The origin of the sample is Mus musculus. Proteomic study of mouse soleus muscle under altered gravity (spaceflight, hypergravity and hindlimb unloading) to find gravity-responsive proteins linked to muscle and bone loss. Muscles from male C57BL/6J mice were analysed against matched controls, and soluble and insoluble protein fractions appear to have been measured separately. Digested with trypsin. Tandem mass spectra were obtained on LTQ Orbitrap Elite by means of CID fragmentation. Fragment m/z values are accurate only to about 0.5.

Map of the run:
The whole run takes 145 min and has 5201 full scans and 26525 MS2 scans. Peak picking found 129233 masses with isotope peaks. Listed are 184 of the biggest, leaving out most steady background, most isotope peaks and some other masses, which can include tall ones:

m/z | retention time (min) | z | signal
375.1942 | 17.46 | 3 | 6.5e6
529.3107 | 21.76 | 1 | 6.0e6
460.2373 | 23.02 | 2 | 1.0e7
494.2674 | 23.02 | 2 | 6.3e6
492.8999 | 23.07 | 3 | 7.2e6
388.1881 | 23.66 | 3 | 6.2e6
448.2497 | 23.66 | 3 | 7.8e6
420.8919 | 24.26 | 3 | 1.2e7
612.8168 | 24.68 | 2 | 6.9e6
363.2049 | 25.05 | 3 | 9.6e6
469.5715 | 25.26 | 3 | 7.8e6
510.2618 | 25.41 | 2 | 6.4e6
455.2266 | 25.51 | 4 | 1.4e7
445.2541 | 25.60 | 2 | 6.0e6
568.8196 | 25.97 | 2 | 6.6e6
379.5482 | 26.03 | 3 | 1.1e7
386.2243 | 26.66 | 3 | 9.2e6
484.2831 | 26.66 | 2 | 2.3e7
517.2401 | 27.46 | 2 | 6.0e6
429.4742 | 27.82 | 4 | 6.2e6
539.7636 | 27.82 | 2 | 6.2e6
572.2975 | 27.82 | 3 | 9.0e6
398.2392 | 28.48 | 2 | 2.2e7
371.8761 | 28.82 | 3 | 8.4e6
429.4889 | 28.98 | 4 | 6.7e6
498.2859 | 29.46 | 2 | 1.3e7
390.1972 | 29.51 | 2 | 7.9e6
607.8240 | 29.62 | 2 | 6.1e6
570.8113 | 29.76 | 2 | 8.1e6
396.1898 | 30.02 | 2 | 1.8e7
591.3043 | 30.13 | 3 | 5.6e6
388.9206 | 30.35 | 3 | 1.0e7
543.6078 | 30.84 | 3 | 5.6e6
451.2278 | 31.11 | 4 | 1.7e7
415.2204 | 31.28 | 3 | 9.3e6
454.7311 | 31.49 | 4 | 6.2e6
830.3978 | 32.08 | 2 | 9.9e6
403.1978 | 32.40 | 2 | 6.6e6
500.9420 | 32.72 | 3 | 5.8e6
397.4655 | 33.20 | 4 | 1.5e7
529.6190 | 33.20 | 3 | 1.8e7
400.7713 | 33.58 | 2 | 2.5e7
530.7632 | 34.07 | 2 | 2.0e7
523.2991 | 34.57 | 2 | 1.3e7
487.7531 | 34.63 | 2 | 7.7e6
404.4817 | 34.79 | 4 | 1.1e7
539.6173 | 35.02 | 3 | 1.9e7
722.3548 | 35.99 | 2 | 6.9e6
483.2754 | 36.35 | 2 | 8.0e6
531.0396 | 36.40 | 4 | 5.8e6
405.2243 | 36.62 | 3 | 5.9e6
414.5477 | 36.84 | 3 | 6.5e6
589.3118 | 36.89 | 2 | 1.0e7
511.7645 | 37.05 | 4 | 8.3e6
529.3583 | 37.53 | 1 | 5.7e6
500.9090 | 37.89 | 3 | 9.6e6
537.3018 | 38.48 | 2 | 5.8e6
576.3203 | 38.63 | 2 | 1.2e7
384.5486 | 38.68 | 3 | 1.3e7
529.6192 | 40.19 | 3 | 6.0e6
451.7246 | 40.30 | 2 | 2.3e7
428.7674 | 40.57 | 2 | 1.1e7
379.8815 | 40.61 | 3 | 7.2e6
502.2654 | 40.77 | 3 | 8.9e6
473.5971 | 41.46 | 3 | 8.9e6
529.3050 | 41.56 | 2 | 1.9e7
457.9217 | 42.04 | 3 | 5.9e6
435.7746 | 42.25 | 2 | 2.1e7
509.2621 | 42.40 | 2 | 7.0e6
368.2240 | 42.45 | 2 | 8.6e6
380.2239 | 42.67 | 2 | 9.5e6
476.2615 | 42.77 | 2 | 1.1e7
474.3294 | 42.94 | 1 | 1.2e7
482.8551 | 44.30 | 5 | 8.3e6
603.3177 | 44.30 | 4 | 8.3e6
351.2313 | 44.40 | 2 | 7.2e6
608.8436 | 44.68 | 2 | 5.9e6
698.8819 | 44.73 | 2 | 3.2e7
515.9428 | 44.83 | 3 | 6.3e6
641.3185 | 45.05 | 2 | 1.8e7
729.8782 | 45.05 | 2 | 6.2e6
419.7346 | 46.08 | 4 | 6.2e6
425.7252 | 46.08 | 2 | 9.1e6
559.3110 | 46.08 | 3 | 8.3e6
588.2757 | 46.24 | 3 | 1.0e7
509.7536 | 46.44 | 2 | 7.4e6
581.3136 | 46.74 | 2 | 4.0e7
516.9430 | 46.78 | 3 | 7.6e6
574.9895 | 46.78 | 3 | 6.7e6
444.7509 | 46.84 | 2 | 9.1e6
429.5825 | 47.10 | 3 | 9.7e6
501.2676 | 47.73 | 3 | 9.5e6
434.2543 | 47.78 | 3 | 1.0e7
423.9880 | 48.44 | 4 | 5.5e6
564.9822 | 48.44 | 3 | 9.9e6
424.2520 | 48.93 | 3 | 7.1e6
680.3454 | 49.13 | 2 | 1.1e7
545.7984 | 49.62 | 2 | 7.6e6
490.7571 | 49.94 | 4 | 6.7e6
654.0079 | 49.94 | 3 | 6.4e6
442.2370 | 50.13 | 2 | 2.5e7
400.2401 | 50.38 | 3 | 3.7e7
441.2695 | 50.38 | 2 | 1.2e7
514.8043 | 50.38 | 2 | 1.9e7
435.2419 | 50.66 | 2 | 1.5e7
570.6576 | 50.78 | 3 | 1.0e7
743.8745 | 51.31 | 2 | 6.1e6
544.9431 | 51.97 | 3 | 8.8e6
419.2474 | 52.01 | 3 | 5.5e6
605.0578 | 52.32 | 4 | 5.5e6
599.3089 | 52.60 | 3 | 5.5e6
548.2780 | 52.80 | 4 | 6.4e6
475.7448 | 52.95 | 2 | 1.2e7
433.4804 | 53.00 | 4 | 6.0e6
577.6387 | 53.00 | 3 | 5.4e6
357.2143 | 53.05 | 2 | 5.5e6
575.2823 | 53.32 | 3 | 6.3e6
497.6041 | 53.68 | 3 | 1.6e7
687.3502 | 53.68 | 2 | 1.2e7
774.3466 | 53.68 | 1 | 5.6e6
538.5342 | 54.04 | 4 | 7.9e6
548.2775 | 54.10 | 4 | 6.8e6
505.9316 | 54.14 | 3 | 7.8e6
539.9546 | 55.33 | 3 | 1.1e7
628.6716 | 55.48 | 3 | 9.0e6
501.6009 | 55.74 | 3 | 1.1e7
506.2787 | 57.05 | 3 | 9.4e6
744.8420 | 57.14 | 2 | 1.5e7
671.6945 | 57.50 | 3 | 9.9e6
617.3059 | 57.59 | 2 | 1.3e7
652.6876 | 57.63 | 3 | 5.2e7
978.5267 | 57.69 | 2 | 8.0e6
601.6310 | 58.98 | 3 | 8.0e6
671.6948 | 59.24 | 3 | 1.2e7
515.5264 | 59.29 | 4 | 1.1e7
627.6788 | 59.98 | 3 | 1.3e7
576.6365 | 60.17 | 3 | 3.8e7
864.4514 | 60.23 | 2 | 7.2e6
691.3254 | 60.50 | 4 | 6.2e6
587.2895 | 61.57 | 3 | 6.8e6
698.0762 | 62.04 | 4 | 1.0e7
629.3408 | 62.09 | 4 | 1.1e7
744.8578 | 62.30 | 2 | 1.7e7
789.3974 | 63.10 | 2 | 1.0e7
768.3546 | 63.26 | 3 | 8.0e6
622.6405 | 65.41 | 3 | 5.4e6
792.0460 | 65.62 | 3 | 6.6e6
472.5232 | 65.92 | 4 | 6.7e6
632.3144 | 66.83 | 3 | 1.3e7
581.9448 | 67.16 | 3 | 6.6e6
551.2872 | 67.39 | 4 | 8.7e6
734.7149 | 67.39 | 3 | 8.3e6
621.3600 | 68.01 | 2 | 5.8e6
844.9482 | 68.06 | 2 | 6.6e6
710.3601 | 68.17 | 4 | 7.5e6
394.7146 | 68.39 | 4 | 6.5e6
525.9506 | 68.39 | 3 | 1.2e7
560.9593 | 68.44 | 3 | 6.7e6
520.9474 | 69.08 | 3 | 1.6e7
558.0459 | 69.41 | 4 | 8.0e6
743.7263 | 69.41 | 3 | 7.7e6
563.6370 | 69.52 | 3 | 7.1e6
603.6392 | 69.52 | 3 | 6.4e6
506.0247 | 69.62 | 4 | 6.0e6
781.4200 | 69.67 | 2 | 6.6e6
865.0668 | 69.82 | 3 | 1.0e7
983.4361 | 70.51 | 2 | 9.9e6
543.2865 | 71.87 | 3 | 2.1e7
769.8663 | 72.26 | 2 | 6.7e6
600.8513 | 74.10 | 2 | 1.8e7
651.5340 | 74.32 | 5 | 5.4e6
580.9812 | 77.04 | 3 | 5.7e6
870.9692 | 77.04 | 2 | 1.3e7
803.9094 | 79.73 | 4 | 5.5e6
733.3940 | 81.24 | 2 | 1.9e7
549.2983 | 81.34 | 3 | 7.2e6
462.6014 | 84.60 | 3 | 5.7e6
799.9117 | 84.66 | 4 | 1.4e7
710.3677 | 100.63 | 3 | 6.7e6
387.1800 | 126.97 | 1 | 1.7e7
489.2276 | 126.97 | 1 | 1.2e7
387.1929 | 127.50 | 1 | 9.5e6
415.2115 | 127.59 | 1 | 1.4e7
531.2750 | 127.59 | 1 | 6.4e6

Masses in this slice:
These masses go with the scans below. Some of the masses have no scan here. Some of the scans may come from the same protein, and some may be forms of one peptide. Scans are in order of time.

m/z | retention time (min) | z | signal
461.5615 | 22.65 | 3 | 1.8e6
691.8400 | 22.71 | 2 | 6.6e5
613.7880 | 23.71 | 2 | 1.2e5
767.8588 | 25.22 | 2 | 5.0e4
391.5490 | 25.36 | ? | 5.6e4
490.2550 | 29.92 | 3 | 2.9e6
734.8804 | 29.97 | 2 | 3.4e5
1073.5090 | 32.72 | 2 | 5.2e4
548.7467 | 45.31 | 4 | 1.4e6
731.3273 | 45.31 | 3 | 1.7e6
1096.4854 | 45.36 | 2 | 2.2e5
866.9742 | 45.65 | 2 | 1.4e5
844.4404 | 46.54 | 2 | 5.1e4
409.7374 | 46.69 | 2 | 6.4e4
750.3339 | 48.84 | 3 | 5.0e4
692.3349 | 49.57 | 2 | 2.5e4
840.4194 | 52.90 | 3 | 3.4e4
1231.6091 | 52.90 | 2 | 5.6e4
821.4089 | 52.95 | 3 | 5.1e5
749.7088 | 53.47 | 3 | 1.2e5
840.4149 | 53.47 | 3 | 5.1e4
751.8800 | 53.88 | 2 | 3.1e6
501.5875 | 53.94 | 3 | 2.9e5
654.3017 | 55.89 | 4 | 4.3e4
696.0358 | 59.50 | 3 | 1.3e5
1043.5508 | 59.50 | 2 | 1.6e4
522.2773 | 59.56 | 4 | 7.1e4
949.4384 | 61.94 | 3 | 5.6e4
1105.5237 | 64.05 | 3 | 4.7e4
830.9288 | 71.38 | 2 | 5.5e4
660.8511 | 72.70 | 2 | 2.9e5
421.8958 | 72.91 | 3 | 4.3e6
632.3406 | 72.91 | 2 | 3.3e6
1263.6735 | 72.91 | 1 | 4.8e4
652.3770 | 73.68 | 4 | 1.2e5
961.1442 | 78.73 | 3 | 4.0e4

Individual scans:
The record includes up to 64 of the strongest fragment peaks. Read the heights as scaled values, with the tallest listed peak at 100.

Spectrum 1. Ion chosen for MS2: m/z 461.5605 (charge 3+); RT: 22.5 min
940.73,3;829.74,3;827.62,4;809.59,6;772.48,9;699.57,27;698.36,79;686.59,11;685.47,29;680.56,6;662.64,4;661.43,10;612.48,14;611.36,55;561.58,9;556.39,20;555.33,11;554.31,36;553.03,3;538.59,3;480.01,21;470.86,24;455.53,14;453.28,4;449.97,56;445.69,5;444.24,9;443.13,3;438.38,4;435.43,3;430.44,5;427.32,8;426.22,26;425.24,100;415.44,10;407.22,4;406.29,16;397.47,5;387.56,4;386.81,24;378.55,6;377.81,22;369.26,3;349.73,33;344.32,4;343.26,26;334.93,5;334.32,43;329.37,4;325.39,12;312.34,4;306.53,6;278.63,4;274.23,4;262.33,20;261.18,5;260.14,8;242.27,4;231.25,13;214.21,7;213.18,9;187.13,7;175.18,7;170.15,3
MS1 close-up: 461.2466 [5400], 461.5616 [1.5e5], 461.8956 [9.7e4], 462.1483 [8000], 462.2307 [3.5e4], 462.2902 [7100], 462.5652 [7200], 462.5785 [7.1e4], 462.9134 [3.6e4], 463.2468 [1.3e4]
Interpretation: GRLQTESGEYSR, probability 0.99
Source protein: Myosin-1 (Myh1, Q5SX40)
Fragment ions: {"y1+": 175.18, "y3++": 213.18, "y2+": 262.33, "b6-H2O++": 334.32, "b6++": 343.26, "y6++": 349.73, "b7-H2O++": 377.81, "b7++": 386.81, "b8-H2O++": 406.29, "b8++": 415.44, "y3+": 425.24, "y3+ iso1": 426.22, "b4-NH3+": 438.38, "b9-H2O++": 470.86, "b9++": 480.01, "y4+": 554.31, "y4+ iso1": 555.33, "b5+": 556.39, "b10++": 561.58, "y5+": 611.36, "y5+ iso1": 612.48, "b6+": 685.47, "b6+ iso1": 686.59, "y6+": 698.36, "b7+": 772.48}

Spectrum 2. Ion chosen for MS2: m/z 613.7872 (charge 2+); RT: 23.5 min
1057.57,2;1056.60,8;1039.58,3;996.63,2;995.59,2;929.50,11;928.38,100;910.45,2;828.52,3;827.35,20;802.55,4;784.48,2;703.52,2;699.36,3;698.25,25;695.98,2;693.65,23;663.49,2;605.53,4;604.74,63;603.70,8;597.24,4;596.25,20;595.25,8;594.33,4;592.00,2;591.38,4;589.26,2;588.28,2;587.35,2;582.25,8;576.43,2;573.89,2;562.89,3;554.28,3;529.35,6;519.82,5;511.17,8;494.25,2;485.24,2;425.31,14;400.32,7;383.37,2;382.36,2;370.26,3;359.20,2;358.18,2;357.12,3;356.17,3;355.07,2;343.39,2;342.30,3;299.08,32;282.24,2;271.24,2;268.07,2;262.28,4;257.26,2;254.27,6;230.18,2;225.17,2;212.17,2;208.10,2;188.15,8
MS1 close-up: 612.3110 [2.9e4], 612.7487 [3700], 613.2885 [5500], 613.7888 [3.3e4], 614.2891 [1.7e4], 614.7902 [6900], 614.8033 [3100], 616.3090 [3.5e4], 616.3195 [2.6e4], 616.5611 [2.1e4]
Against scan 1, the neutral mass is about 156.10 Da lighter. Shared peaks include that scan's y2+, y3+, y4+ and y6+. Shifted by that mass: that scan's b5+ to 400.32 (b3+ here), b6+ to 529.35 (b4+ here).
Interpretation: [Carbamidomethyl]-LQTESGEYSR, probability 0.80
Source protein: Myosin-1 (Myh1, Q5SX40), if the peptide is right
Fragment ions: {"y2+": 262.28, "b2-NH3+": 282.24, "b2+": 299.08, "b3-H2O+": 382.36, "b3-NH3+": 383.37, "b3+": 400.32, "y3+": 425.31, "b4+": 529.35, "y4+": 554.28, "y5-NH3+": 594.33, "precursor-H2O++": 604.74, "y6+": 698.25, "y6+ iso1": 699.36, "b7-H2O+": 784.48, "b7+": 802.55, "y7+": 827.35, "y7+ iso1": 828.52, "y8-H2O+": 910.45, "y8+": 928.38, "y8+ iso1": 929.50, "y9-NH3+": 1039.58, "y9+": 1056.60, "y9+ iso1": 1057.57}

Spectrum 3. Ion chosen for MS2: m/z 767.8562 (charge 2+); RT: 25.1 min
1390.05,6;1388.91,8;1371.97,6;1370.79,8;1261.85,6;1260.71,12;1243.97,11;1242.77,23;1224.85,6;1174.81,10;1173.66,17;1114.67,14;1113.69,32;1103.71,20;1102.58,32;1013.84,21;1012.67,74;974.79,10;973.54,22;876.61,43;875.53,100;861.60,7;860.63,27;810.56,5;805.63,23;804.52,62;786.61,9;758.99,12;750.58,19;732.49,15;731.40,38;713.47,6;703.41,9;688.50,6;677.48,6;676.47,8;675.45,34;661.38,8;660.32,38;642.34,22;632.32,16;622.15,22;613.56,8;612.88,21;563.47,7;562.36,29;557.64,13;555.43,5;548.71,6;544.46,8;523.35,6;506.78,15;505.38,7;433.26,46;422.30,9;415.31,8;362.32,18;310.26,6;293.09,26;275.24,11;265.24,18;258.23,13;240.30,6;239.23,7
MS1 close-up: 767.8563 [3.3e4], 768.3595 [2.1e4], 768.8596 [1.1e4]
Interpretation: YEETHAELEASQK, probability 0.99
Source protein: Myosin-1 (Myh1, Q5SX40) (or a close relative)
Fragment ions: {"y2-NH3+": 258.23, "a2+": 265.24, "y2+ or b2-H2O+": 275.24, "b2+": 293.09, "y3+": 362.32, "y4-H2O+": 415.31, "b3+": 422.30, "y4+": 433.26, "b4-H2O+": 505.38, "y9++": 506.78, "b4+": 523.35, "y5-H2O+": 544.46, "y10++": 557.64, "y5+": 562.36, "y5+ iso1": 563.47, "y11-H2O++": 612.88, "y11++": 622.15, "a5+": 632.32, "b5-H2O+": 642.34, "b5+": 660.32, "b5+ iso1": 661.38, "y6+": 675.45, "y6+ iso1": 676.47, "a6+": 703.41, "b6-H2O+": 713.47, "b6+": 731.40, "b6+ iso1": 732.49, "precursor-H2O++": 758.99, "y7+": 804.52, "y7+ iso1": 805.63, "y8+": 875.53, "y8+ iso1": 876.61, "b8+": 973.54, "y9+": 1012.67, "y9+ iso1": 1013.84, "b9+": 1102.58, "b9+ iso1": 1103.71, "y10+": 1113.69, "y10+ iso1": 1114.67, "b10+": 1173.66, "b10+ iso1": 1174.81, "y11+": 1242.77, "b11+": 1260.71, "b11+ iso1": 1261.85, "b12-H2O+": 1370.79, "b12-H2O+ iso1": 1371.97}

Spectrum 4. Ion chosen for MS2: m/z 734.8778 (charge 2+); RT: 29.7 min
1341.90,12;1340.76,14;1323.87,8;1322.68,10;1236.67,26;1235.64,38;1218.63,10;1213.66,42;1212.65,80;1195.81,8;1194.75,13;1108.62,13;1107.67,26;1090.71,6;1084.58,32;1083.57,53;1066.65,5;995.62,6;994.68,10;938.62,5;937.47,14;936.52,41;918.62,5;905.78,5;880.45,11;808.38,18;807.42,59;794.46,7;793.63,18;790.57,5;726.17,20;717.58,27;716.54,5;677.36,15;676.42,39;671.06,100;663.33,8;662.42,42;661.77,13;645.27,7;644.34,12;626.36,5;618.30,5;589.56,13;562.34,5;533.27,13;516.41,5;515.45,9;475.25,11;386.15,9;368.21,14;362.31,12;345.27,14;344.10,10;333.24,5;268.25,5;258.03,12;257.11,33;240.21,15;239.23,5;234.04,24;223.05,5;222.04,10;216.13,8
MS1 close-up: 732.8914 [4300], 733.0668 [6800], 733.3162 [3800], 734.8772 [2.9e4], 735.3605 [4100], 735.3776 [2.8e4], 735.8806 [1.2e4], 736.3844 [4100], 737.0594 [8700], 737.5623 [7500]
Interpretation: KKEFEMSNLQSK, probability 0.99
Source protein: Myosin-1 (Myh1, Q5SX40) (or a close relative)
Fragment ions: {"y2-H2O+": 216.13, "b2-H2O+": 239.23, "b2-NH3+": 240.21, "b2+": 257.11, "y3-NH3+": 345.27, "y3+": 362.31, "b3-H2O+": 368.21, "b3+": 386.15, "y4+": 475.25, "b4-H2O+": 515.45, "b4+ or y9-H2O++": 533.27, "y5+": 589.56, "b5-H2O+": 644.34, "b5+": 662.42, "b5+ iso1": 663.33, "y11++": 671.06, "y6+": 676.42, "y6+ iso1": 677.36, "precursor-H2O++": 726.17, "y7-NH3+": 790.57, "y7+": 807.42, "y7+ iso1": 808.38, "b7+": 880.45, "y8-H2O+": 918.62, "y8+": 936.52, "y8+ iso1": 937.47, "y9-NH3+": 1066.65, "y9+": 1083.57, "y9+ iso1": 1084.58, "b9-NH3+": 1090.71, "b9+": 1107.67, "b9+ iso1": 1108.62, "y10+": 1212.65, "y10+ iso1": 1213.66, "b10-NH3+": 1218.63, "b10+": 1235.64, "b10+ iso1": 1236.67, "b11+": 1322.68, "b11+ iso1": 1323.87, "y11+": 1340.76, "y11+ iso1": 1341.90}

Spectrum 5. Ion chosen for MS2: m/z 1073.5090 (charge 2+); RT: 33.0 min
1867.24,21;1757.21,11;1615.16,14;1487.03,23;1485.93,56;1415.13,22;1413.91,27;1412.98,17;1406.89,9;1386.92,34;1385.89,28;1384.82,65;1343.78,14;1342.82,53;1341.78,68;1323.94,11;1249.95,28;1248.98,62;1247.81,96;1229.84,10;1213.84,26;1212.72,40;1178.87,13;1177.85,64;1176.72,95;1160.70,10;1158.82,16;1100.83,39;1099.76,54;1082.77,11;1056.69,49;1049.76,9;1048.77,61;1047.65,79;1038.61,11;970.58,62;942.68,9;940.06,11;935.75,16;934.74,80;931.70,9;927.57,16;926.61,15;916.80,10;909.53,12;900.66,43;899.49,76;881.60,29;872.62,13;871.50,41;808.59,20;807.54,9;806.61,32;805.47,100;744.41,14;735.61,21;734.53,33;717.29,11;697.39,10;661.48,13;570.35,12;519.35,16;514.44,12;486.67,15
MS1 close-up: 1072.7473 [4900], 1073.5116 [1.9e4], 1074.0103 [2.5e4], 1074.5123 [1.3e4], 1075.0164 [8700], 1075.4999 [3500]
Interpretation: [Gln->pyro-Glu]-QKYEETHAELEASQKESR, probability 0.99
Source protein: Myosin-1 (Myh1, Q5SX40)
Fragment ions: {"b4-H2O+": 514.44, "y4+": 519.35, "b5+": 661.48, "y6+": 734.53, "b6-H2O+": 744.41, "y7+": 805.47, "y7+ iso1": 806.61, "a7+": 871.50, "b7-H2O+": 881.60, "b7+": 899.49, "b7+ iso1": 900.66, "y8+": 934.74, "y8+ iso1": 935.75, "b8+": 970.58, "y9+": 1047.65, "y9+ iso1": 1048.77, "b9+": 1099.76, "b9+ iso1": 1100.83, "y10-H2O+": 1158.82, "y10+": 1176.72, "y10+ iso1": 1177.85, "b10+": 1212.72, "b10+ iso1": 1213.84, "y11-H2O+": 1229.84, "y11+": 1247.81, "y11+ iso1": 1248.98, "b11+": 1341.78, "b11+ iso1": 1342.82, "y12+": 1384.82, "y12+ iso1": 1385.89, "y13+": 1485.93, "y13+ iso1": 1487.03}

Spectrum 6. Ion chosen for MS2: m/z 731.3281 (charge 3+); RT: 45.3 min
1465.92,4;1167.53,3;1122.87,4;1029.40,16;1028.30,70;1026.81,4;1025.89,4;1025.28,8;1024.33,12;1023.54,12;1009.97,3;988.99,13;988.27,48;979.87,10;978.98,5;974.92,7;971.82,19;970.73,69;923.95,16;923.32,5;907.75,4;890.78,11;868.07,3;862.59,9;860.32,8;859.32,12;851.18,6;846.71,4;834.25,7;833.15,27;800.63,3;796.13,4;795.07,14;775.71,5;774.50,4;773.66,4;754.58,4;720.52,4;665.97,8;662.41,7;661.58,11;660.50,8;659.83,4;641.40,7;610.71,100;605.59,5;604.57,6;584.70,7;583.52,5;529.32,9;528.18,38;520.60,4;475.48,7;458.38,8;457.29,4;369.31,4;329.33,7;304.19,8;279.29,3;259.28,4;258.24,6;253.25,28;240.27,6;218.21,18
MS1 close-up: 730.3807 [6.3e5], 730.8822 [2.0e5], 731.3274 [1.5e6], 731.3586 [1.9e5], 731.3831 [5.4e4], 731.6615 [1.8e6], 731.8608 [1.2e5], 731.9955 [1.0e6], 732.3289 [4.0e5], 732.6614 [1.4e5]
Interpretation: HDC[Carbamidomethyl]DLLREQYEEEQEAK, probability 0.99
Source protein: Myosin-1 (Myh1, Q5SX40) (or a close relative)
Fragment ions: {"y2+": 218.21, "b2+": 253.25, "y3-H2O+": 329.33, "y4-H2O+": 457.29, "y4-NH3+": 458.38, "y4+": 475.48, "b8++": 520.60, "b4+": 528.18, "b4+ iso1": 529.32, "b5+": 641.40, "b10++": 665.97, "b12++": 795.07, "y13++": 833.15, "b13++": 859.32, "y7+": 862.59, "y14++": 890.78, "y15++": 970.73, "b15-H2O++": 978.98, "b15++": 988.27, "b16++": 1023.54, "y16++": 1028.30, "b9+": 1167.53}

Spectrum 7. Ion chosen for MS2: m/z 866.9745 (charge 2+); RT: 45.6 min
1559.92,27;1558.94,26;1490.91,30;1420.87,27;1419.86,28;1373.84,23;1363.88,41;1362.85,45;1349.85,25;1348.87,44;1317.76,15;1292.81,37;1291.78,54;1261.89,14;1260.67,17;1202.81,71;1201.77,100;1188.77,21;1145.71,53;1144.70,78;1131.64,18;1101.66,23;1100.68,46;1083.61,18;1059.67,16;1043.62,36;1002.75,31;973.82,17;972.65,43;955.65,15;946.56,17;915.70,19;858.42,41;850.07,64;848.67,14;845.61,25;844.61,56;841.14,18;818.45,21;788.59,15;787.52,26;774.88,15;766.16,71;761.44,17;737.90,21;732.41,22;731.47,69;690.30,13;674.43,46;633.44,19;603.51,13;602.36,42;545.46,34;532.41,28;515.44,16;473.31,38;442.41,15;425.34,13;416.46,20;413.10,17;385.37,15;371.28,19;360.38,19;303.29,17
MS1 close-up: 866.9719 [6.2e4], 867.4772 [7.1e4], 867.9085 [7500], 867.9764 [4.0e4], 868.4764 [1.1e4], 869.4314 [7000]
Interpretation: GKQAFTQQIEELK[Carbamidomethyl]R, probability 0.55; or [Carbamidomethyl]-GKQAFTQQIEELKR, probability 0.10; or GK[Carbamidomethyl]QAFTQQIEELKR, probability 0.05
The doubt is over which residue is modified.
Source protein: Myosin-1 (Myh1, Q5SX40) (or a close relative), if the peptide is right
Fragment ions (top candidate): {"y2+": 360.38, "b4+": 385.37, "y3+": 473.31, "b5-NH3+": 515.44, "b5+": 532.41, "y4+": 602.36, "y4+ iso1": 603.51, "b6+": 633.44, "y5+": 731.47, "y5+ iso1": 732.41, "b7+": 761.44, "y6+": 844.61, "y6+ iso1": 845.61, "precursor-H2O++": 858.42, "y7-NH3+": 955.65, "y7+": 972.65, "y7+ iso1": 973.82, "b9+": 1002.75, "y8+": 1100.68, "y8+ iso1": 1101.66, "b10+": 1131.64, "y9+": 1201.77, "y9+ iso1": 1202.81, "b11+": 1260.67, "y10+": 1348.87, "y10+ iso1": 1349.85, "b12+": 1373.84, "y11+": 1419.86, "y11+ iso1": 1420.87, "b13+": 1558.94, "b13+ iso1": 1559.92}

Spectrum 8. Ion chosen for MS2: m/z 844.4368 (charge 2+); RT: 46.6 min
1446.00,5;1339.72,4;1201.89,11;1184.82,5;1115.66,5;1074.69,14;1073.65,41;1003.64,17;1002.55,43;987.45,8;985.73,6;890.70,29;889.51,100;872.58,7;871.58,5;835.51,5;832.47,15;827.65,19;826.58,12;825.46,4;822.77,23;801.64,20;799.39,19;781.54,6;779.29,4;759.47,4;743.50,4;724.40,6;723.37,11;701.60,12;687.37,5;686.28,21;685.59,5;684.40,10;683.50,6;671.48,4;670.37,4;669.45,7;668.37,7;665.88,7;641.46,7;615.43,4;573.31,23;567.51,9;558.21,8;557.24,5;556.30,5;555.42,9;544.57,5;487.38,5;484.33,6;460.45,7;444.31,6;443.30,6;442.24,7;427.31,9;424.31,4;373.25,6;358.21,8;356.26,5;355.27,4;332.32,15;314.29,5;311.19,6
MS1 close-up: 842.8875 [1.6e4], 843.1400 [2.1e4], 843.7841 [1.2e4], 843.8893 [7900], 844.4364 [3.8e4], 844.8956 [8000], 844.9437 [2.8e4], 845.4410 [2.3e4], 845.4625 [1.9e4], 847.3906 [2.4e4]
Interpretation: IEDEQALGMQLQK[Carbamidomethyl]K, probability 0.70; or IEDEQALGMQLQKK[Carbamidomethyl], probability 0.05
The doubt is over which residue is modified.
Source protein: Myosin-1 (Myh1, Q5SX40) (or a close relative), if the peptide is right
Fragment ions (top candidate): {"y2-H2O+": 314.29, "y2+": 332.32, "b3+": 358.21, "y3-H2O+": 442.24, "y4-H2O+": 555.42, "y4+": 573.31, "y11++": 665.88, "b6-H2O+": 668.37, "y5-H2O+": 683.50, "y5-NH3+": 684.40, "y5-NH3+ iso1": 685.59, "b6+": 686.28, "b6+ iso1": 687.37, "y5+": 701.60, "y12++": 723.37, "b7+": 799.39, "y6+": 832.47, "precursor-H2O++": 835.51, "y7-H2O+": 871.58, "y7+": 889.51, "y7+ iso1": 890.70, "b9+": 987.45, "y8+": 1002.55, "y8+ iso1": 1003.64, "y9+": 1073.65, "y9+ iso1": 1074.69, "b10+": 1115.66, "b12-NH3+": 1339.72}

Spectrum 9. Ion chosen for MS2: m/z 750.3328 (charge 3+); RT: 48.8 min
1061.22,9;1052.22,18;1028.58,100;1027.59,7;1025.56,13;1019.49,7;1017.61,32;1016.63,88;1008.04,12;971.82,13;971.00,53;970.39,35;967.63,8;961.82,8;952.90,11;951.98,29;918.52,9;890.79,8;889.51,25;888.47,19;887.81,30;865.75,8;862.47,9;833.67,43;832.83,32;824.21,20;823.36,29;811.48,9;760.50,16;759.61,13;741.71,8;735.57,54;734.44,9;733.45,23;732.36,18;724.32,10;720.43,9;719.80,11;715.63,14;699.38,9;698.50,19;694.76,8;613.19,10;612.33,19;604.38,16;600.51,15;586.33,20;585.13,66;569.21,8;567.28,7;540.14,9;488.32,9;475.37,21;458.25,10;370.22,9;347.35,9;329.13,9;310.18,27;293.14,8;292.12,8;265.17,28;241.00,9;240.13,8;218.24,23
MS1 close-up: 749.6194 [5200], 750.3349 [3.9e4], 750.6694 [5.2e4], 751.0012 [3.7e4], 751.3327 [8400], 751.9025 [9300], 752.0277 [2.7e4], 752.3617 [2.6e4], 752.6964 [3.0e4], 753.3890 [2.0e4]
Compared with scan 6, the neutral mass is about 57.01 Da heavier. Recurring here: that scan's y2+, y4+, y7+, y13++, y14++ and y15++. Shifted by that mass, divided by the ion's charge: scan 6's b2+ to 310.18, b4+ to 585.13, b10++ to 694.76, b12++ to 823.36, b15++ to 1016.63.
Interpretation: [Carbamidomethyl]-HDC[Carbamidomethyl]DLLREQYEEEQEAK, probability 0.75; or H[Carbamidomethyl]DC[Carbamidomethyl]DLLREQYEEEQEAK, probability 0.10
The doubt is over which residue is modified.
Source protein: Myosin-1 (Myh1, Q5SX40) (or a close relative)
Fragment ions (top candidate): {"y2+": 218.24, "b4++ or b2-NH3+": 293.14, "b2+": 310.18, "y3+": 347.35, "y4+": 475.37, "b4-H2O+": 567.28, "b4+": 585.13, "y5+": 604.38, "b10++": 694.76, "y6+": 733.45, "y6+ iso1": 734.44, "b6+": 811.48, "b12++": 823.36, "y13++": 832.83, "y7+": 862.47, "y14++": 890.79, "b14++": 951.98, "b7+": 967.63, "y15++": 970.39, "b15++": 1016.63, "y8+": 1025.56, "b16++": 1052.22}

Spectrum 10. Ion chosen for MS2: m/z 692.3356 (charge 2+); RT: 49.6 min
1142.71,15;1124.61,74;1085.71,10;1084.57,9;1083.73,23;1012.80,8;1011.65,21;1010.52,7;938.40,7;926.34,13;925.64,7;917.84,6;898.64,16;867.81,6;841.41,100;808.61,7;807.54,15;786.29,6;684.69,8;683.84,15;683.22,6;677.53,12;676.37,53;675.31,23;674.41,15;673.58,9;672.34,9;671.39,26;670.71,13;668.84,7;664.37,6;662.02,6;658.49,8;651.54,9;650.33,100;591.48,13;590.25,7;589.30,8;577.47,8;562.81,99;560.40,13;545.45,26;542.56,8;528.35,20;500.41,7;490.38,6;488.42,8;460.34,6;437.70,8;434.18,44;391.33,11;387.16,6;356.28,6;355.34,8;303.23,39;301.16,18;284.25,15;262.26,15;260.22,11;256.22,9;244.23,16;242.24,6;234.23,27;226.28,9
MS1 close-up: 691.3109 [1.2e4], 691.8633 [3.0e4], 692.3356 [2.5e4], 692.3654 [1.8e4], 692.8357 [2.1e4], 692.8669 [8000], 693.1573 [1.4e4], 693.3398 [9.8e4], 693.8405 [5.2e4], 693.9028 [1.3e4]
Interpretation: [Carbamyl]-KEFEMSNLQSK, probability 0.15; or K[Carbamyl]EFEMSNLQSK, probability 0.10
The doubt is over which residue is modified.
Source protein: Myosin-1 (Myh1, Q5SX40) (or a close relative), if the peptide is right
Fragment ions (top candidate): {"y2+": 234.23, "b2-NH3+": 284.25, "b2+": 301.16, "y9++": 542.56, "b4-NH3+": 560.40, "b4+": 577.47, "y5+": 589.30, "y6-H2O+": 658.49, "y6+": 676.37, "y6+ iso1": 677.53, "y7+": 807.54, "y7+ iso1": 808.61, "y9+": 1083.73, "y9+ iso1": 1084.57}

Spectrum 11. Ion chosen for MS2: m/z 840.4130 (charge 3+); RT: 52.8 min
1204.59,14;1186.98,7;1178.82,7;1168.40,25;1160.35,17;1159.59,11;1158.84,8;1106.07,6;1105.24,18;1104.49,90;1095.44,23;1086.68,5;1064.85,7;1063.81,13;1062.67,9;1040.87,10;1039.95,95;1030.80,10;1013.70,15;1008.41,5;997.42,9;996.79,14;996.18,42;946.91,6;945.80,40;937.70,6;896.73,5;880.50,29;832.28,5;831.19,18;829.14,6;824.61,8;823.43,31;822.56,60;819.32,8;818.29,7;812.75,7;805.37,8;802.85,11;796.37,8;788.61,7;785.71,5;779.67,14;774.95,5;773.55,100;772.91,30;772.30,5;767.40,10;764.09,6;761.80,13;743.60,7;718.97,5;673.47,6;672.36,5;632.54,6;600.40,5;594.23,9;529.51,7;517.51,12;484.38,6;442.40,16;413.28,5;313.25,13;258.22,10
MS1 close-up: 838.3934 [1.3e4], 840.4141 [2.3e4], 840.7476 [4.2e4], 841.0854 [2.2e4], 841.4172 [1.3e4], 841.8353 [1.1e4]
Interpretation: LAQESTMDVENDK[Carbamidomethyl]QQLDEKLK, probability 0.30; or LAQESTMDVE[Carbamidomethyl]NDKQQLDEKLK, probability 0.15; or LAQESTMDVENDKQQLD[Carbamidomethyl]EKLK, probability 0.10; or LAQESTMDVEND[Carbamidomethyl]KQQLDEKLK, probability 0.10
The doubt is over which residue is modified.
Source protein: Myosin-1 (Myh1, Q5SX40), if the peptide is right
Fragment ions (top candidate): {"b3+": 313.25, "b4+": 442.40, "y4+": 517.51, "b5+": 529.51, "y9++": 594.23, "y5+": 632.54, "b7-H2O+": 743.60, "y12-H2O++": 764.09, "y12++": 772.91, "y13++": 822.56, "y15++": 945.80, "y16++": 996.18, "y17-H2O++": 1030.80, "y17++": 1039.95, "b10-H2O+": 1086.68, "y18++ or b10+": 1104.49, "y19++": 1168.40}

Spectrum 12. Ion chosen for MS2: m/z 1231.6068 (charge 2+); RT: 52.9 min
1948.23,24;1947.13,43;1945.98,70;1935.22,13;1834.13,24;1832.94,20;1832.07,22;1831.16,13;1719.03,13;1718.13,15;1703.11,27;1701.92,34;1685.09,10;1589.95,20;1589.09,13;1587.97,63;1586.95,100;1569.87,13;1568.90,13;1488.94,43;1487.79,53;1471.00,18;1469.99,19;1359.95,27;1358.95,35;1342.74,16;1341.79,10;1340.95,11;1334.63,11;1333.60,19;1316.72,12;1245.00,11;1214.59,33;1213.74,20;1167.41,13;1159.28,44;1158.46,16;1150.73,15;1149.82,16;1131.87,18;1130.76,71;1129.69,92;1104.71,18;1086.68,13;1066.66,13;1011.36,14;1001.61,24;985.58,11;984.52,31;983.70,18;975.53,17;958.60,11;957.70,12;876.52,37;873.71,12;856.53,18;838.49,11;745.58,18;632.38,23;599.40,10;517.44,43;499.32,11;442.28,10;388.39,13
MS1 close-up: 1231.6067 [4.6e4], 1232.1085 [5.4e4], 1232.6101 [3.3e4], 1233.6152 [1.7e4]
Interpretation: LAQESTMDVENDKQQLDEKLK, probability 0.99
Source protein: Myosin-1 (Myh1, Q5SX40)
Fragment ions: {"y3+": 388.39, "b4+": 442.28, "y4-H2O+": 499.32, "y4+": 517.44, "y5+": 632.38, "y6+": 745.58, "y7-NH3+": 856.53, "y7+": 873.71, "b8+": 876.52, "b9+": 975.53, "y8-H2O+": 983.70, "y8+": 1001.61, "y17++": 1011.36, "y18-H2O++": 1066.66, "y9+": 1129.69, "y9+ iso1": 1130.76, "b12+": 1333.60, "b12+ iso1": 1334.63, "y11+": 1358.95, "y11+ iso1": 1359.95, "y12+": 1487.79, "y12+ iso1": 1488.94, "y13-H2O+": 1568.90, "y13+": 1586.95, "y13+ iso1": 1587.97, "y14+": 1701.92, "y14+ iso1": 1703.11, "y15+": 1832.94, "y15+ iso1": 1834.13, "b17+": 1945.98, "b17+ iso1": 1947.13}

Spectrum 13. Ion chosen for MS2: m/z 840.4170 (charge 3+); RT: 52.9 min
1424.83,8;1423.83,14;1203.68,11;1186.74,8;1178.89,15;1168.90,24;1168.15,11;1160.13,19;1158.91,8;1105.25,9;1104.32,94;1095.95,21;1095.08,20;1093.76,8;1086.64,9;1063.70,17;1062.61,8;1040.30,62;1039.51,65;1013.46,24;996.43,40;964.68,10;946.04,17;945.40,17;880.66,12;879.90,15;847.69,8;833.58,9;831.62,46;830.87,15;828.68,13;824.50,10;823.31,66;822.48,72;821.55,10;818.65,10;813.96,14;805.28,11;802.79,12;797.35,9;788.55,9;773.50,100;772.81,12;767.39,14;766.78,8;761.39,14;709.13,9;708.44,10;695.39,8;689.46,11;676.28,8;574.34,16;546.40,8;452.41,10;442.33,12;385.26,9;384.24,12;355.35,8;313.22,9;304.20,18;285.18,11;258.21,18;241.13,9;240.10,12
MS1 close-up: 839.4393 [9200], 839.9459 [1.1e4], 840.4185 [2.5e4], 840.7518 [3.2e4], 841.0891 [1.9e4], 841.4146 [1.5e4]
Against scan 12, the neutral mass is about 57.03 Da heavier. Recurring here: that scan's b4+. Moved by the same mass, divided by the ion's charge: that scan's y4+ to 574.34, y5+ to 689.46, y9+ to 1186.74, y17++ to 1039.51.
Interpretation: LAQESTMDVENDKQQLDEK[Carbamidomethyl]LK, probability 0.50; or LAQESTMDVENDKQQLDE[Carbamidomethyl]KLK, probability 0.15; or LAQESTMDVENDKQQLDEKLK[Carbamidomethyl], probability 0.05
The doubt is over which residue is modified.
Source protein: Myosin-1 (Myh1, Q5SX40), if the peptide is right
Fragment ions (top candidate): {"a3+": 285.18, "b3+": 313.22, "b4+": 442.33, "y4+": 574.34, "y5+": 689.46, "y11++": 708.44, "b7+": 761.39, "y12++": 772.81, "y13++": 822.48, "y14++": 879.90, "y15++": 945.40, "b17-H2O++": 964.68, "y16++": 996.43, "y17++": 1039.51, "y18++": 1104.32, "y19++": 1168.15, "y9+": 1186.74, "y20++": 1203.68}

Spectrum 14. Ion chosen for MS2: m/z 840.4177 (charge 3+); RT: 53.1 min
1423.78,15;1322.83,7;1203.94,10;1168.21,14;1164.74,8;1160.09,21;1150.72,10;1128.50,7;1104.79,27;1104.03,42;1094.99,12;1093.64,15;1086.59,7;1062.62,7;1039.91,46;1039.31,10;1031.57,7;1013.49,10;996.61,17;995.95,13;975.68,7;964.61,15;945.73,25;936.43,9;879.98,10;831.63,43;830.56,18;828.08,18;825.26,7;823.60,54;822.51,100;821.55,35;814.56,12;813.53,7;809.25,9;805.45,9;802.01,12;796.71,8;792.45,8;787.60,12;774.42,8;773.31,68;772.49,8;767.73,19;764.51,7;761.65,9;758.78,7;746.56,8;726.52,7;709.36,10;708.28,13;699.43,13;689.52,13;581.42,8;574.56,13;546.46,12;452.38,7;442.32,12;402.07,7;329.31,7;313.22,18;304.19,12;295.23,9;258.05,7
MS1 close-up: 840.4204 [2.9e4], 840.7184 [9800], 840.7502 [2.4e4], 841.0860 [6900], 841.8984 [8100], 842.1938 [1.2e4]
Relative to scan 12, the neutral mass is about 57.03 Da heavier. The peaks in common include that scan's b4+ and b9+. Moved by the same mass, divided by the ion's charge: that scan's y4+ to 574.56, y5+ to 689.52, y17++ to 1039.91.
Interpretation: LAQESTMDVENDKQQLDEK[Carbamidomethyl]LK, probability 0.50; or LAQESTMDVENDKQQLDE[Carbamidomethyl]KLK, probability 0.15
The doubt is over which residue is modified.
Source protein: Myosin-1 (Myh1, Q5SX40), if the peptide is right
Fragment ions (top candidate): {"b3-H2O+": 295.23, "b3+": 313.22, "y6++": 402.07, "b4+": 442.32, "y4+": 574.56, "y5+": 689.52, "b7+": 761.65, "y12++": 773.31, "y13-H2O++": 813.53, "y13++": 822.51, "y14++": 879.98, "y15++": 945.73, "b17-H2O++": 964.61, "b9+": 975.68, "y16++": 995.95, "y17++": 1039.91, "b10-H2O+": 1086.59, "y18++": 1104.03, "y19++": 1168.21, "y20++": 1203.94}

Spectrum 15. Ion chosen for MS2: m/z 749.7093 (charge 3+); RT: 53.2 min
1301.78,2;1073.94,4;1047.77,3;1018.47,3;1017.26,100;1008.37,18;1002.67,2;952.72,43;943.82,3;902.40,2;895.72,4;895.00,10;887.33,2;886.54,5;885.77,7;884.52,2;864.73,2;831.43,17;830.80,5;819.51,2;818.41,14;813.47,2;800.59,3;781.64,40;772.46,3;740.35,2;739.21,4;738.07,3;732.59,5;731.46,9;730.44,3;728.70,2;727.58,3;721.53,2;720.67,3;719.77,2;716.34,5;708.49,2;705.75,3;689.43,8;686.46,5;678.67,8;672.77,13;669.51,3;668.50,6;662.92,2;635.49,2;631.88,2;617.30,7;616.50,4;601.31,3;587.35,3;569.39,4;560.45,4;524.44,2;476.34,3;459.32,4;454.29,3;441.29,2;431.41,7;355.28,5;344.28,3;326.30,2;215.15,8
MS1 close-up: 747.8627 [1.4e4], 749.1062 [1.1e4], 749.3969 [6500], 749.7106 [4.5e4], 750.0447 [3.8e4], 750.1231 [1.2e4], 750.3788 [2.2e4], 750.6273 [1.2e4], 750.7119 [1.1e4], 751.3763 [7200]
Interpretation: TLEDQVSELK[Carbamidomethyl]TKEEEQQR, probability 0.85
Source protein: Myosin-1 (Myh1, Q5SX40)
Fragment ions: {"b2+": 215.15, "b3+": 344.28, "y3+": 431.41, "b4+": 459.32, "y8++": 524.44, "y4+": 560.45, "b5-H2O+": 569.39, "b5+": 587.35, "b6-H2O+": 668.50, "b6-H2O+ iso1": 669.51, "y16+++": 678.67, "b6+": 686.46, "y5+": 689.43, "y11++": 738.07, "y12++": 781.64, "y6+": 818.41, "y6+ iso1": 819.51, "y13++": 831.43, "y14++": 895.00, "b8+": 902.40, "y15++": 952.72, "y16-H2O++": 1008.37, "y16++": 1017.26, "y8+": 1047.77, "b11+": 1301.78}

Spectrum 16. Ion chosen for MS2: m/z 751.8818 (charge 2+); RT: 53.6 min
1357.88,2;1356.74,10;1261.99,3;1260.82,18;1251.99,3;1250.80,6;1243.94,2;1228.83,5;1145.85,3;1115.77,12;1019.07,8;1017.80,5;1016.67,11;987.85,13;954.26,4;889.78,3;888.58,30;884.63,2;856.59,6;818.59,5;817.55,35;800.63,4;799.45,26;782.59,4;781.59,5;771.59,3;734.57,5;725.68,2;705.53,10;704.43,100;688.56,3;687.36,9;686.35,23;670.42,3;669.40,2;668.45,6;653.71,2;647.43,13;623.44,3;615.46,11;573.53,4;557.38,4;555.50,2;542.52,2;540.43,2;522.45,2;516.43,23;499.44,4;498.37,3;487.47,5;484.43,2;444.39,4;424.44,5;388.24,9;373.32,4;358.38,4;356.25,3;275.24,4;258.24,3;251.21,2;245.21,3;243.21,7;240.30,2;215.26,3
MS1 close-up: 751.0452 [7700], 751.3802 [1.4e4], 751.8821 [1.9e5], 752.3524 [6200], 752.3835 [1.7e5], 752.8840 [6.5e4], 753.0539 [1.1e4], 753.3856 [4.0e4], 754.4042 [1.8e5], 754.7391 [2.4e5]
Interpretation: IEDEQALGMQLQK, probability 0.99
Source protein: Myosin-1 (Myh1, Q5SX40) (or a close relative)
Fragment ions: {"a2+": 215.26, "b2+": 243.21, "y2-NH3+": 258.24, "y2+": 275.24, "b3+": 358.38, "y3+": 388.24, "y4-H2O+": 498.37, "y4-NH3+": 499.44, "y4+": 516.43, "y10++": 573.53, "b5+": 615.46, "y5+": 647.43, "b6-H2O+": 668.45, "b6+": 686.35, "b6+ iso1": 687.36, "y6+": 704.43, "y6+ iso1": 705.53, "b7-H2O+": 781.59, "b7+": 799.45, "b7+ iso1": 800.63, "y7+": 817.55, "y7+ iso1": 818.59, "b8+": 856.59, "y8+": 888.58, "y9+": 1016.67, "y9+ iso1": 1017.80, "b10+": 1115.77, "b11+": 1228.83, "y11+": 1260.82, "y11+ iso1": 1261.99, "b12+": 1356.74, "b12+ iso1": 1357.88}

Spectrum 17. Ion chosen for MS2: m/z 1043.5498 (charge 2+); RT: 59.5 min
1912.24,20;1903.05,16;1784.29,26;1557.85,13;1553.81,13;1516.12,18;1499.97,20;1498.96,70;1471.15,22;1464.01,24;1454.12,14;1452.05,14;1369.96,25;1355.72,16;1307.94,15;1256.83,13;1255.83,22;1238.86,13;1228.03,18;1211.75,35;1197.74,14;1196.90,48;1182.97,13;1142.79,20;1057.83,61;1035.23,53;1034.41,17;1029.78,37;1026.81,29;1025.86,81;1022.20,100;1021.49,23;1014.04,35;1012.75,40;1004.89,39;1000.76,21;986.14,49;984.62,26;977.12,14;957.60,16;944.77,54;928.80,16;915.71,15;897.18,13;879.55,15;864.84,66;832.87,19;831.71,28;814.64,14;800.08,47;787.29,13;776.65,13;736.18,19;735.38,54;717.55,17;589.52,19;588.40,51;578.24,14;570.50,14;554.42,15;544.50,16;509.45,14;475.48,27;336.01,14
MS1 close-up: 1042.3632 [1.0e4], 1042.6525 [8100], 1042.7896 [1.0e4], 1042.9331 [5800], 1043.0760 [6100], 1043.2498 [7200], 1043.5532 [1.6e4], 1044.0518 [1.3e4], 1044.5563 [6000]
Interpretation: TKEEEQQRLINELTAQR, probability 0.99
Source protein: Myosin-1 (Myh1, Q5SX40)
Fragment ions: {"y4+": 475.48, "y5-H2O+": 570.50, "y5+": 588.40, "y6+ or a6+": 717.55, "y13++": 800.08, "y7-NH3+": 814.64, "y7+": 831.71, "y7+ iso1": 832.87, "y14++": 864.84, "y8+": 944.77, "b8+": 1029.78, "y9+": 1057.83, "b9+": 1142.79, "y10-NH3+": 1196.90, "y10-NH3+ iso1": 1197.74, "b10-NH3+": 1238.86, "b10+": 1255.83, "b10+ iso1": 1256.83, "b11+": 1369.96, "y12-H2O+": 1452.05, "b12+": 1498.96, "b12+ iso1": 1499.97, "b15+": 1784.29, "b16+": 1912.24}

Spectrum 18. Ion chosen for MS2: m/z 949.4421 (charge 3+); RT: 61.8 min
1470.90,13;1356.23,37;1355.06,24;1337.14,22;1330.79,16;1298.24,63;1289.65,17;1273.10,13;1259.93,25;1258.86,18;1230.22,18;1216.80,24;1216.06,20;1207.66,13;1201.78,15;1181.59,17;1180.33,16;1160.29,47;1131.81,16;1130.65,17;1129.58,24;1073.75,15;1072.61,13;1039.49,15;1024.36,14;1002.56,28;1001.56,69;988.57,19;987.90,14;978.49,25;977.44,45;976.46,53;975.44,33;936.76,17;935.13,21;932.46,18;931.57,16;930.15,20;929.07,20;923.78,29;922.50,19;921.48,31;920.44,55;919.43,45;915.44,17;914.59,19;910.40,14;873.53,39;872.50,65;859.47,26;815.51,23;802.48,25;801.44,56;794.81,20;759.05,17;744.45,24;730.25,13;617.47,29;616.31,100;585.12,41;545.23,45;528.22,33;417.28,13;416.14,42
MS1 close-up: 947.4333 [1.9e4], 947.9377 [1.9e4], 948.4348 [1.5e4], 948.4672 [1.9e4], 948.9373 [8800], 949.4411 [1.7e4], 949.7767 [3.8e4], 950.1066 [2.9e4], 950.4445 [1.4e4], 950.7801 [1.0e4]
Relative to scan 6, this peptide measures about 654.34 Da heavier. The peaks in common include that scan's b4+, b12++, b13++ and b15++. Shifted by that mass, divided by the ion's charge: scan 6's y2+ to 872.50 (y7+ here), y4+ to 1129.58 (y9+ here), y13++ to 1160.29 (y18++ here), y16++ to 1355.06 (y21++ here).
Interpretation: HDC[Carbamidomethyl]DLLREQYEEEQEAK[Carbamidomethyl]AELQR, probability 0.70
Source protein: Myosin-1 (Myh1, Q5SX40) (or a close relative), if the peptide is right
Fragment ions: {"y3+": 416.14, "y3+ iso1": 417.28, "b4+": 528.22, "y4+": 545.23, "y5+": 616.31, "y5+ iso1": 617.47, "y12++": 759.05, "b12++": 794.81, "y6+": 801.44, "y6+ iso1": 802.48, "b13++": 859.47, "y7+": 872.50, "y7+ iso1": 873.53, "b7+": 910.40, "b14-H2O++": 914.59, "b15++": 987.90, "y8+": 1001.56, "y8+ iso1": 1002.56, "b8+": 1039.49, "y9+": 1129.58, "y9+ iso1": 1130.65, "y18++": 1160.29, "b19++": 1216.06, "y21++": 1355.06}

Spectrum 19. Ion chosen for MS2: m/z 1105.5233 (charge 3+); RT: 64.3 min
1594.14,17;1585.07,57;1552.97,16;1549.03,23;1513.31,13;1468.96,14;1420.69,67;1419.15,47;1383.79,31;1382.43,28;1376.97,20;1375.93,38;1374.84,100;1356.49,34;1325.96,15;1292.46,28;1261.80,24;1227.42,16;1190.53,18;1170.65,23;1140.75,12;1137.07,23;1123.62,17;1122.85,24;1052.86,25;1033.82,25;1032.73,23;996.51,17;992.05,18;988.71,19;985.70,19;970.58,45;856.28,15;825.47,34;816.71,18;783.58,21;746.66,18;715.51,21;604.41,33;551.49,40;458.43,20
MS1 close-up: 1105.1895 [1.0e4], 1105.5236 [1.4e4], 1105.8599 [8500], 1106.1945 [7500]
Interpretation: SALAHALQSSRHDC[Carbamidomethyl]DLLREQYEEEQEAK selected as M+1, probability 0.40; or SALAHALQSSRHDC[Carbamidomethyl]DLLREQ[Deamidated]YEEEQEAK, probability 0.15; or SALAHALQSSR[Deamidated]HDC[Carbamidomethyl]DLLREQYEEEQEAK, probability 0.10; or SALAHALQ[Deamidated]SSRHDC[Carbamidomethyl]DLLREQYEEEQEAK, probability 0.10
Source protein: Myosin-1 (Myh1, Q5SX40)
Fragment ions (top candidate): {"y4-NH3+": 458.43, "b6+": 551.49, "y5+": 604.41, "y18+++": 783.58, "b15-H2O++": 816.71, "b15++": 825.47, "y15++": 970.58, "y26+++": 1052.86, "b11+": 1122.85, "y20++": 1261.80, "y21++": 1325.96, "b13+": 1374.84, "b13+ iso1": 1375.93, "y22++": 1382.43, "b26++": 1549.03}

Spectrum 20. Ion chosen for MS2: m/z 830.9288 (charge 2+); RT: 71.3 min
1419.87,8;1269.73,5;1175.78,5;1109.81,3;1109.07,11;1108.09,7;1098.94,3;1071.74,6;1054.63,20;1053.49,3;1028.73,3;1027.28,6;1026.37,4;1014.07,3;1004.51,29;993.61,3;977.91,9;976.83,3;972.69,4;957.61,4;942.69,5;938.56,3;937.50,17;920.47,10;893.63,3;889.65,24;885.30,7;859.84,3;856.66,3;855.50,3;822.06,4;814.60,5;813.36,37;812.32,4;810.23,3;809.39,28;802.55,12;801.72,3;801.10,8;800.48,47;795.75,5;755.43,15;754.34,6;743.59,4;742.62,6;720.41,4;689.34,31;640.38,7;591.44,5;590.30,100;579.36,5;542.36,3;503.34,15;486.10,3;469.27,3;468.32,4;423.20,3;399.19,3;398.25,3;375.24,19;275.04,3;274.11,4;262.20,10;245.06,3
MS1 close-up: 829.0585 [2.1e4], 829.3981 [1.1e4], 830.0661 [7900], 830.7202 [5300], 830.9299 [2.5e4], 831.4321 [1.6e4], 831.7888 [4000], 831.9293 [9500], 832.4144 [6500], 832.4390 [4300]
Interpretation: QLDEK[Carbamyl]DSLVSQLSR, probability 0.90
Source protein: Myosin-1 (Myh1, Q5SX40)
Fragment ions: {"y2+": 262.20, "y3+": 375.24, "b4-H2O+": 468.32, "y4+": 503.34, "y5+": 590.30, "y5+ iso1": 591.44, "b5-NH3+": 640.38, "y6+": 689.34, "b6-H2O+": 754.34, "b6-NH3+": 755.43, "y7+": 802.55, "precursor-H2O++": 822.06, "y8+": 889.65, "b8+": 972.69, "y9+": 1004.51, "b9-H2O+": 1053.49, "b9-NH3+": 1054.63, "b9+": 1071.74, "y10+": 1175.78, "b11-NH3+": 1269.73, "y12+": 1419.87}

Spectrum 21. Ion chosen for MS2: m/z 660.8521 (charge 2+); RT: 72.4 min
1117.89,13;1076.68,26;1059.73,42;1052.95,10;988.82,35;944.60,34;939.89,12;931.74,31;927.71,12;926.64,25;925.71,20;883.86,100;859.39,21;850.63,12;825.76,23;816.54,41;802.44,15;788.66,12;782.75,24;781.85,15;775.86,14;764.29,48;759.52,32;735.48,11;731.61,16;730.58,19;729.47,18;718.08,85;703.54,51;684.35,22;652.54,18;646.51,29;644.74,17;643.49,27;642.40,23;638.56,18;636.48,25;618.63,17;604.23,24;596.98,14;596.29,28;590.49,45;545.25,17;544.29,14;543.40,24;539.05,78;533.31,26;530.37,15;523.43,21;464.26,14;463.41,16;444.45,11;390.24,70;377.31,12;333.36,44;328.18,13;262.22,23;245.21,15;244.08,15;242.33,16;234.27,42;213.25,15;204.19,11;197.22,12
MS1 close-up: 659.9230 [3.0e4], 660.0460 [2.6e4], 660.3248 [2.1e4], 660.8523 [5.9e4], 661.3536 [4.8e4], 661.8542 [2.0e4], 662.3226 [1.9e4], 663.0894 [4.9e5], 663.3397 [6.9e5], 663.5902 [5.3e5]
Interpretation: none found

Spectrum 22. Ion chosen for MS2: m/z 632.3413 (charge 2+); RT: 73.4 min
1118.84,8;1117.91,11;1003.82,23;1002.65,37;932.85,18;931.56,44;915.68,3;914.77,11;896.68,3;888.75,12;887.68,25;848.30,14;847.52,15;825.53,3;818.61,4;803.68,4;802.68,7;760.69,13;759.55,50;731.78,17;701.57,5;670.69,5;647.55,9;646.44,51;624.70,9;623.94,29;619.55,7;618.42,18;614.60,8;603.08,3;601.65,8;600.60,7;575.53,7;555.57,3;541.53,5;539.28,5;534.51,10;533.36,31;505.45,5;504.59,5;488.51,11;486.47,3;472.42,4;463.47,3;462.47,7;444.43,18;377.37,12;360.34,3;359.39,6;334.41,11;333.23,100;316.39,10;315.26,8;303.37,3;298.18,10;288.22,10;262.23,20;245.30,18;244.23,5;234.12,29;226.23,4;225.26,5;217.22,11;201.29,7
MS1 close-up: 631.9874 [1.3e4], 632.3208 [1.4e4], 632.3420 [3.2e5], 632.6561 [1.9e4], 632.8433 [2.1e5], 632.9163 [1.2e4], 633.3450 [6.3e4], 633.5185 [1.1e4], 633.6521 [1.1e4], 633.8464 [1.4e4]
Interpretation: NFDKILAEWK, probability 0.99
Source protein: Myosin-1 (Myh1, Q5SX40) (or a close relative)
Fragment ions: {"a2+": 234.12, "b2-H2O+": 244.23, "b2-NH3+": 245.30, "b2+": 262.23, "y2-H2O+": 315.26, "y2+": 333.23, "b3+": 377.37, "y7++": 444.43, "y3+": 462.47, "y4+": 533.36, "y4+ iso1": 534.51, "y9++": 575.53, "b5+": 618.42, "b5+ iso1": 619.55, "y5+": 646.44, "y5+ iso1": 647.55, "y6+": 759.55, "y6+ iso1": 760.69, "b7+": 802.68, "b7+ iso1": 803.68, "y7+": 887.68, "y7+ iso1": 888.75, "b8+": 931.56, "y8+": 1002.65, "y8+ iso1": 1003.82}

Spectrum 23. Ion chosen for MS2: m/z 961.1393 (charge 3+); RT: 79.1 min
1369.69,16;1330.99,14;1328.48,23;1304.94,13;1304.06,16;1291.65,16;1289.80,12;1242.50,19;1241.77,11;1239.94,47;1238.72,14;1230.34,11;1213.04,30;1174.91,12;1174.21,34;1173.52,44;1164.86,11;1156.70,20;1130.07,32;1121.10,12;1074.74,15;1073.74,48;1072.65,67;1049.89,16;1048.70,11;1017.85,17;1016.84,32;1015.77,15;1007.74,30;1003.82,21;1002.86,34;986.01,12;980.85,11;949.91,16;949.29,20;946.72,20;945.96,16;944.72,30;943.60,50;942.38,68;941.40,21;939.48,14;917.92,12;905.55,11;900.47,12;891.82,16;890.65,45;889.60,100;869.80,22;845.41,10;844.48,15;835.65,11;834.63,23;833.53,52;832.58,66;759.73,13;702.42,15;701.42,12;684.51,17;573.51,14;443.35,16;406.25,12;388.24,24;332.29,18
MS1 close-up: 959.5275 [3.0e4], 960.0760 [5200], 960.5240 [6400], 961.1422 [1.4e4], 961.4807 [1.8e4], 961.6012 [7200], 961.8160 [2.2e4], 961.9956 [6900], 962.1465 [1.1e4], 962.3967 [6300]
Interpretation: EFEMSNLQSKIEDEQALGMQLQK[Carbamidomethyl]K, probability 0.60; or EFEMSNLQSKIEDEQALGMQLQKK[Carbamidomethyl], probability 0.05
The doubt is over which residue is modified.
Source protein: Myosin-1 (Myh1, Q5SX40) (or a close relative), if the peptide is right
Fragment ions (top candidate): {"y2+": 332.29, "b3-H2O+": 388.24, "b3+": 406.25, "y3-NH3+": 443.35, "y4+": 573.51, "y5-NH3+": 684.51, "y5+": 701.42, "y6+": 832.58, "y14++": 844.48, "y7+": 889.60, "y7+ iso1": 890.65, "y8+": 1002.86, "y8+ iso1": 1003.82, "y18++": 1072.65, "y19++": 1130.07, "y20++": 1173.52, "y21++": 1238.72, "b11-H2O+": 1289.80, "y11+": 1330.99}

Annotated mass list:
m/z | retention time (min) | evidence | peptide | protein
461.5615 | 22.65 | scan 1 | GRLQTESGEYSR | Myh1
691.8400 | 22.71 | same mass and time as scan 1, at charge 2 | GRLQTESGEYSR | Myh1
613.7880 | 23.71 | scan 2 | [Carbamidomethyl]-LQTESGEYSR (uncertain) | Myh1, if the peptide is right
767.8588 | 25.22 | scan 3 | YEETHAELEASQK | Myh1 (or a close relative)
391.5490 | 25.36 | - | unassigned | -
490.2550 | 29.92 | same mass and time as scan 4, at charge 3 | KKEFEMSNLQSK | Myh1 (or a close relative)
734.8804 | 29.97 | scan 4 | KKEFEMSNLQSK | Myh1 (or a close relative)
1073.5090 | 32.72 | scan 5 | [Gln->pyro-Glu]-QKYEETHAELEASQKESR | Myh1
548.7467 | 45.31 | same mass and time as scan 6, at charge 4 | HDC[Carbamidomethyl]DLLREQYEEEQEAK | Myh1 (or a close relative)
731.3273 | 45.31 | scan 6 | HDC[Carbamidomethyl]DLLREQYEEEQEAK | Myh1 (or a close relative)
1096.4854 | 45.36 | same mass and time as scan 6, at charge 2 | HDC[Carbamidomethyl]DLLREQYEEEQEAK | Myh1 (or a close relative)
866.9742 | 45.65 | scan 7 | GKQAFTQQIEELK[Carbamidomethyl]R (uncertain) | Myh1 (or a close relative), if the peptide is right
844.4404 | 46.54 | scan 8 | IEDEQALGMQLQK[Carbamidomethyl]K (uncertain) | Myh1 (or a close relative), if the peptide is right
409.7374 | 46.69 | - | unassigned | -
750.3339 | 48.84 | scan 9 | [Carbamidomethyl]-HDC[Carbamidomethyl]DLLREQYEEEQEAK (site uncertain) | Myh1 (or a close relative)
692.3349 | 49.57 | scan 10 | [Carbamyl]-KEFEMSNLQSK (only a guess) | Myh1 (or a close relative), if the peptide is right
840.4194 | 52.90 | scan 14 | LAQESTMDVENDKQQLDEK[Carbamidomethyl]LK (uncertain) | Myh1, if the peptide is right
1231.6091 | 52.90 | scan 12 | LAQESTMDVENDKQQLDEKLK | Myh1
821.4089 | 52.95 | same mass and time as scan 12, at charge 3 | LAQESTMDVENDKQQLDEKLK | Myh1
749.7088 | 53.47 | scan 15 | TLEDQVSELK[Carbamidomethyl]TKEEEQQR | Myh1
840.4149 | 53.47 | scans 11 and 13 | LAQESTMDVENDKQQLDEK[Carbamidomethyl]LK (uncertain) | Myh1, if the peptide is right
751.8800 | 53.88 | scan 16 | IEDEQALGMQLQK | Myh1 (or a close relative)
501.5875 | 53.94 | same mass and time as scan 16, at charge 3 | IEDEQALGMQLQK | Myh1 (or a close relative)
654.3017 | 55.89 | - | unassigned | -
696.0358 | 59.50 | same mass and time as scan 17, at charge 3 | TKEEEQQRLINELTAQR | Myh1
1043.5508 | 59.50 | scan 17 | TKEEEQQRLINELTAQR | Myh1
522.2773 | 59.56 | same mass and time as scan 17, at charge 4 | TKEEEQQRLINELTAQR | Myh1
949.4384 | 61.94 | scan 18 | HDC[Carbamidomethyl]DLLREQYEEEQEAK[Carbamidomethyl]AELQR (uncertain) | Myh1 (or a close relative), if the peptide is right
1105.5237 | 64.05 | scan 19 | SALAHALQSSRHDC[Carbamidomethyl]DLLREQYEEEQEAK selected as M+1 (modification uncertain) | Myh1
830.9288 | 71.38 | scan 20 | QLDEK[Carbamyl]DSLVSQLSR | Myh1
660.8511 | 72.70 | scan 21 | unassigned | -
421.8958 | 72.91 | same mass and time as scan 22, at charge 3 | NFDKILAEWK | Myh1 (or a close relative)
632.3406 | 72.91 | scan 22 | NFDKILAEWK | Myh1 (or a close relative)
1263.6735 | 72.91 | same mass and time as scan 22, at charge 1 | NFDKILAEWK | Myh1 (or a close relative)
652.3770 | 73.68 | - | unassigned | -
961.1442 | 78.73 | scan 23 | EFEMSNLQSKIEDEQALGMQLQK[Carbamidomethyl]K (uncertain) | Myh1 (or a close relative), if the peptide is right

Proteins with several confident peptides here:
- Scans 1, 3, 4, 5, 6, 9, 12, 15, 16, 17, 19, 20 and 22: 12 peptides of Myosin-1 (Myh1, Q5SX40). These scans cover residues 1068-1113, 1258-1310, 1334-1361 and 1455-1482 of its 1942 residues. 5 of the peptides could also come from a close relative. Scans 2, 7, 8, 10, 11, 13, 14, 18 and 23 may belong here too.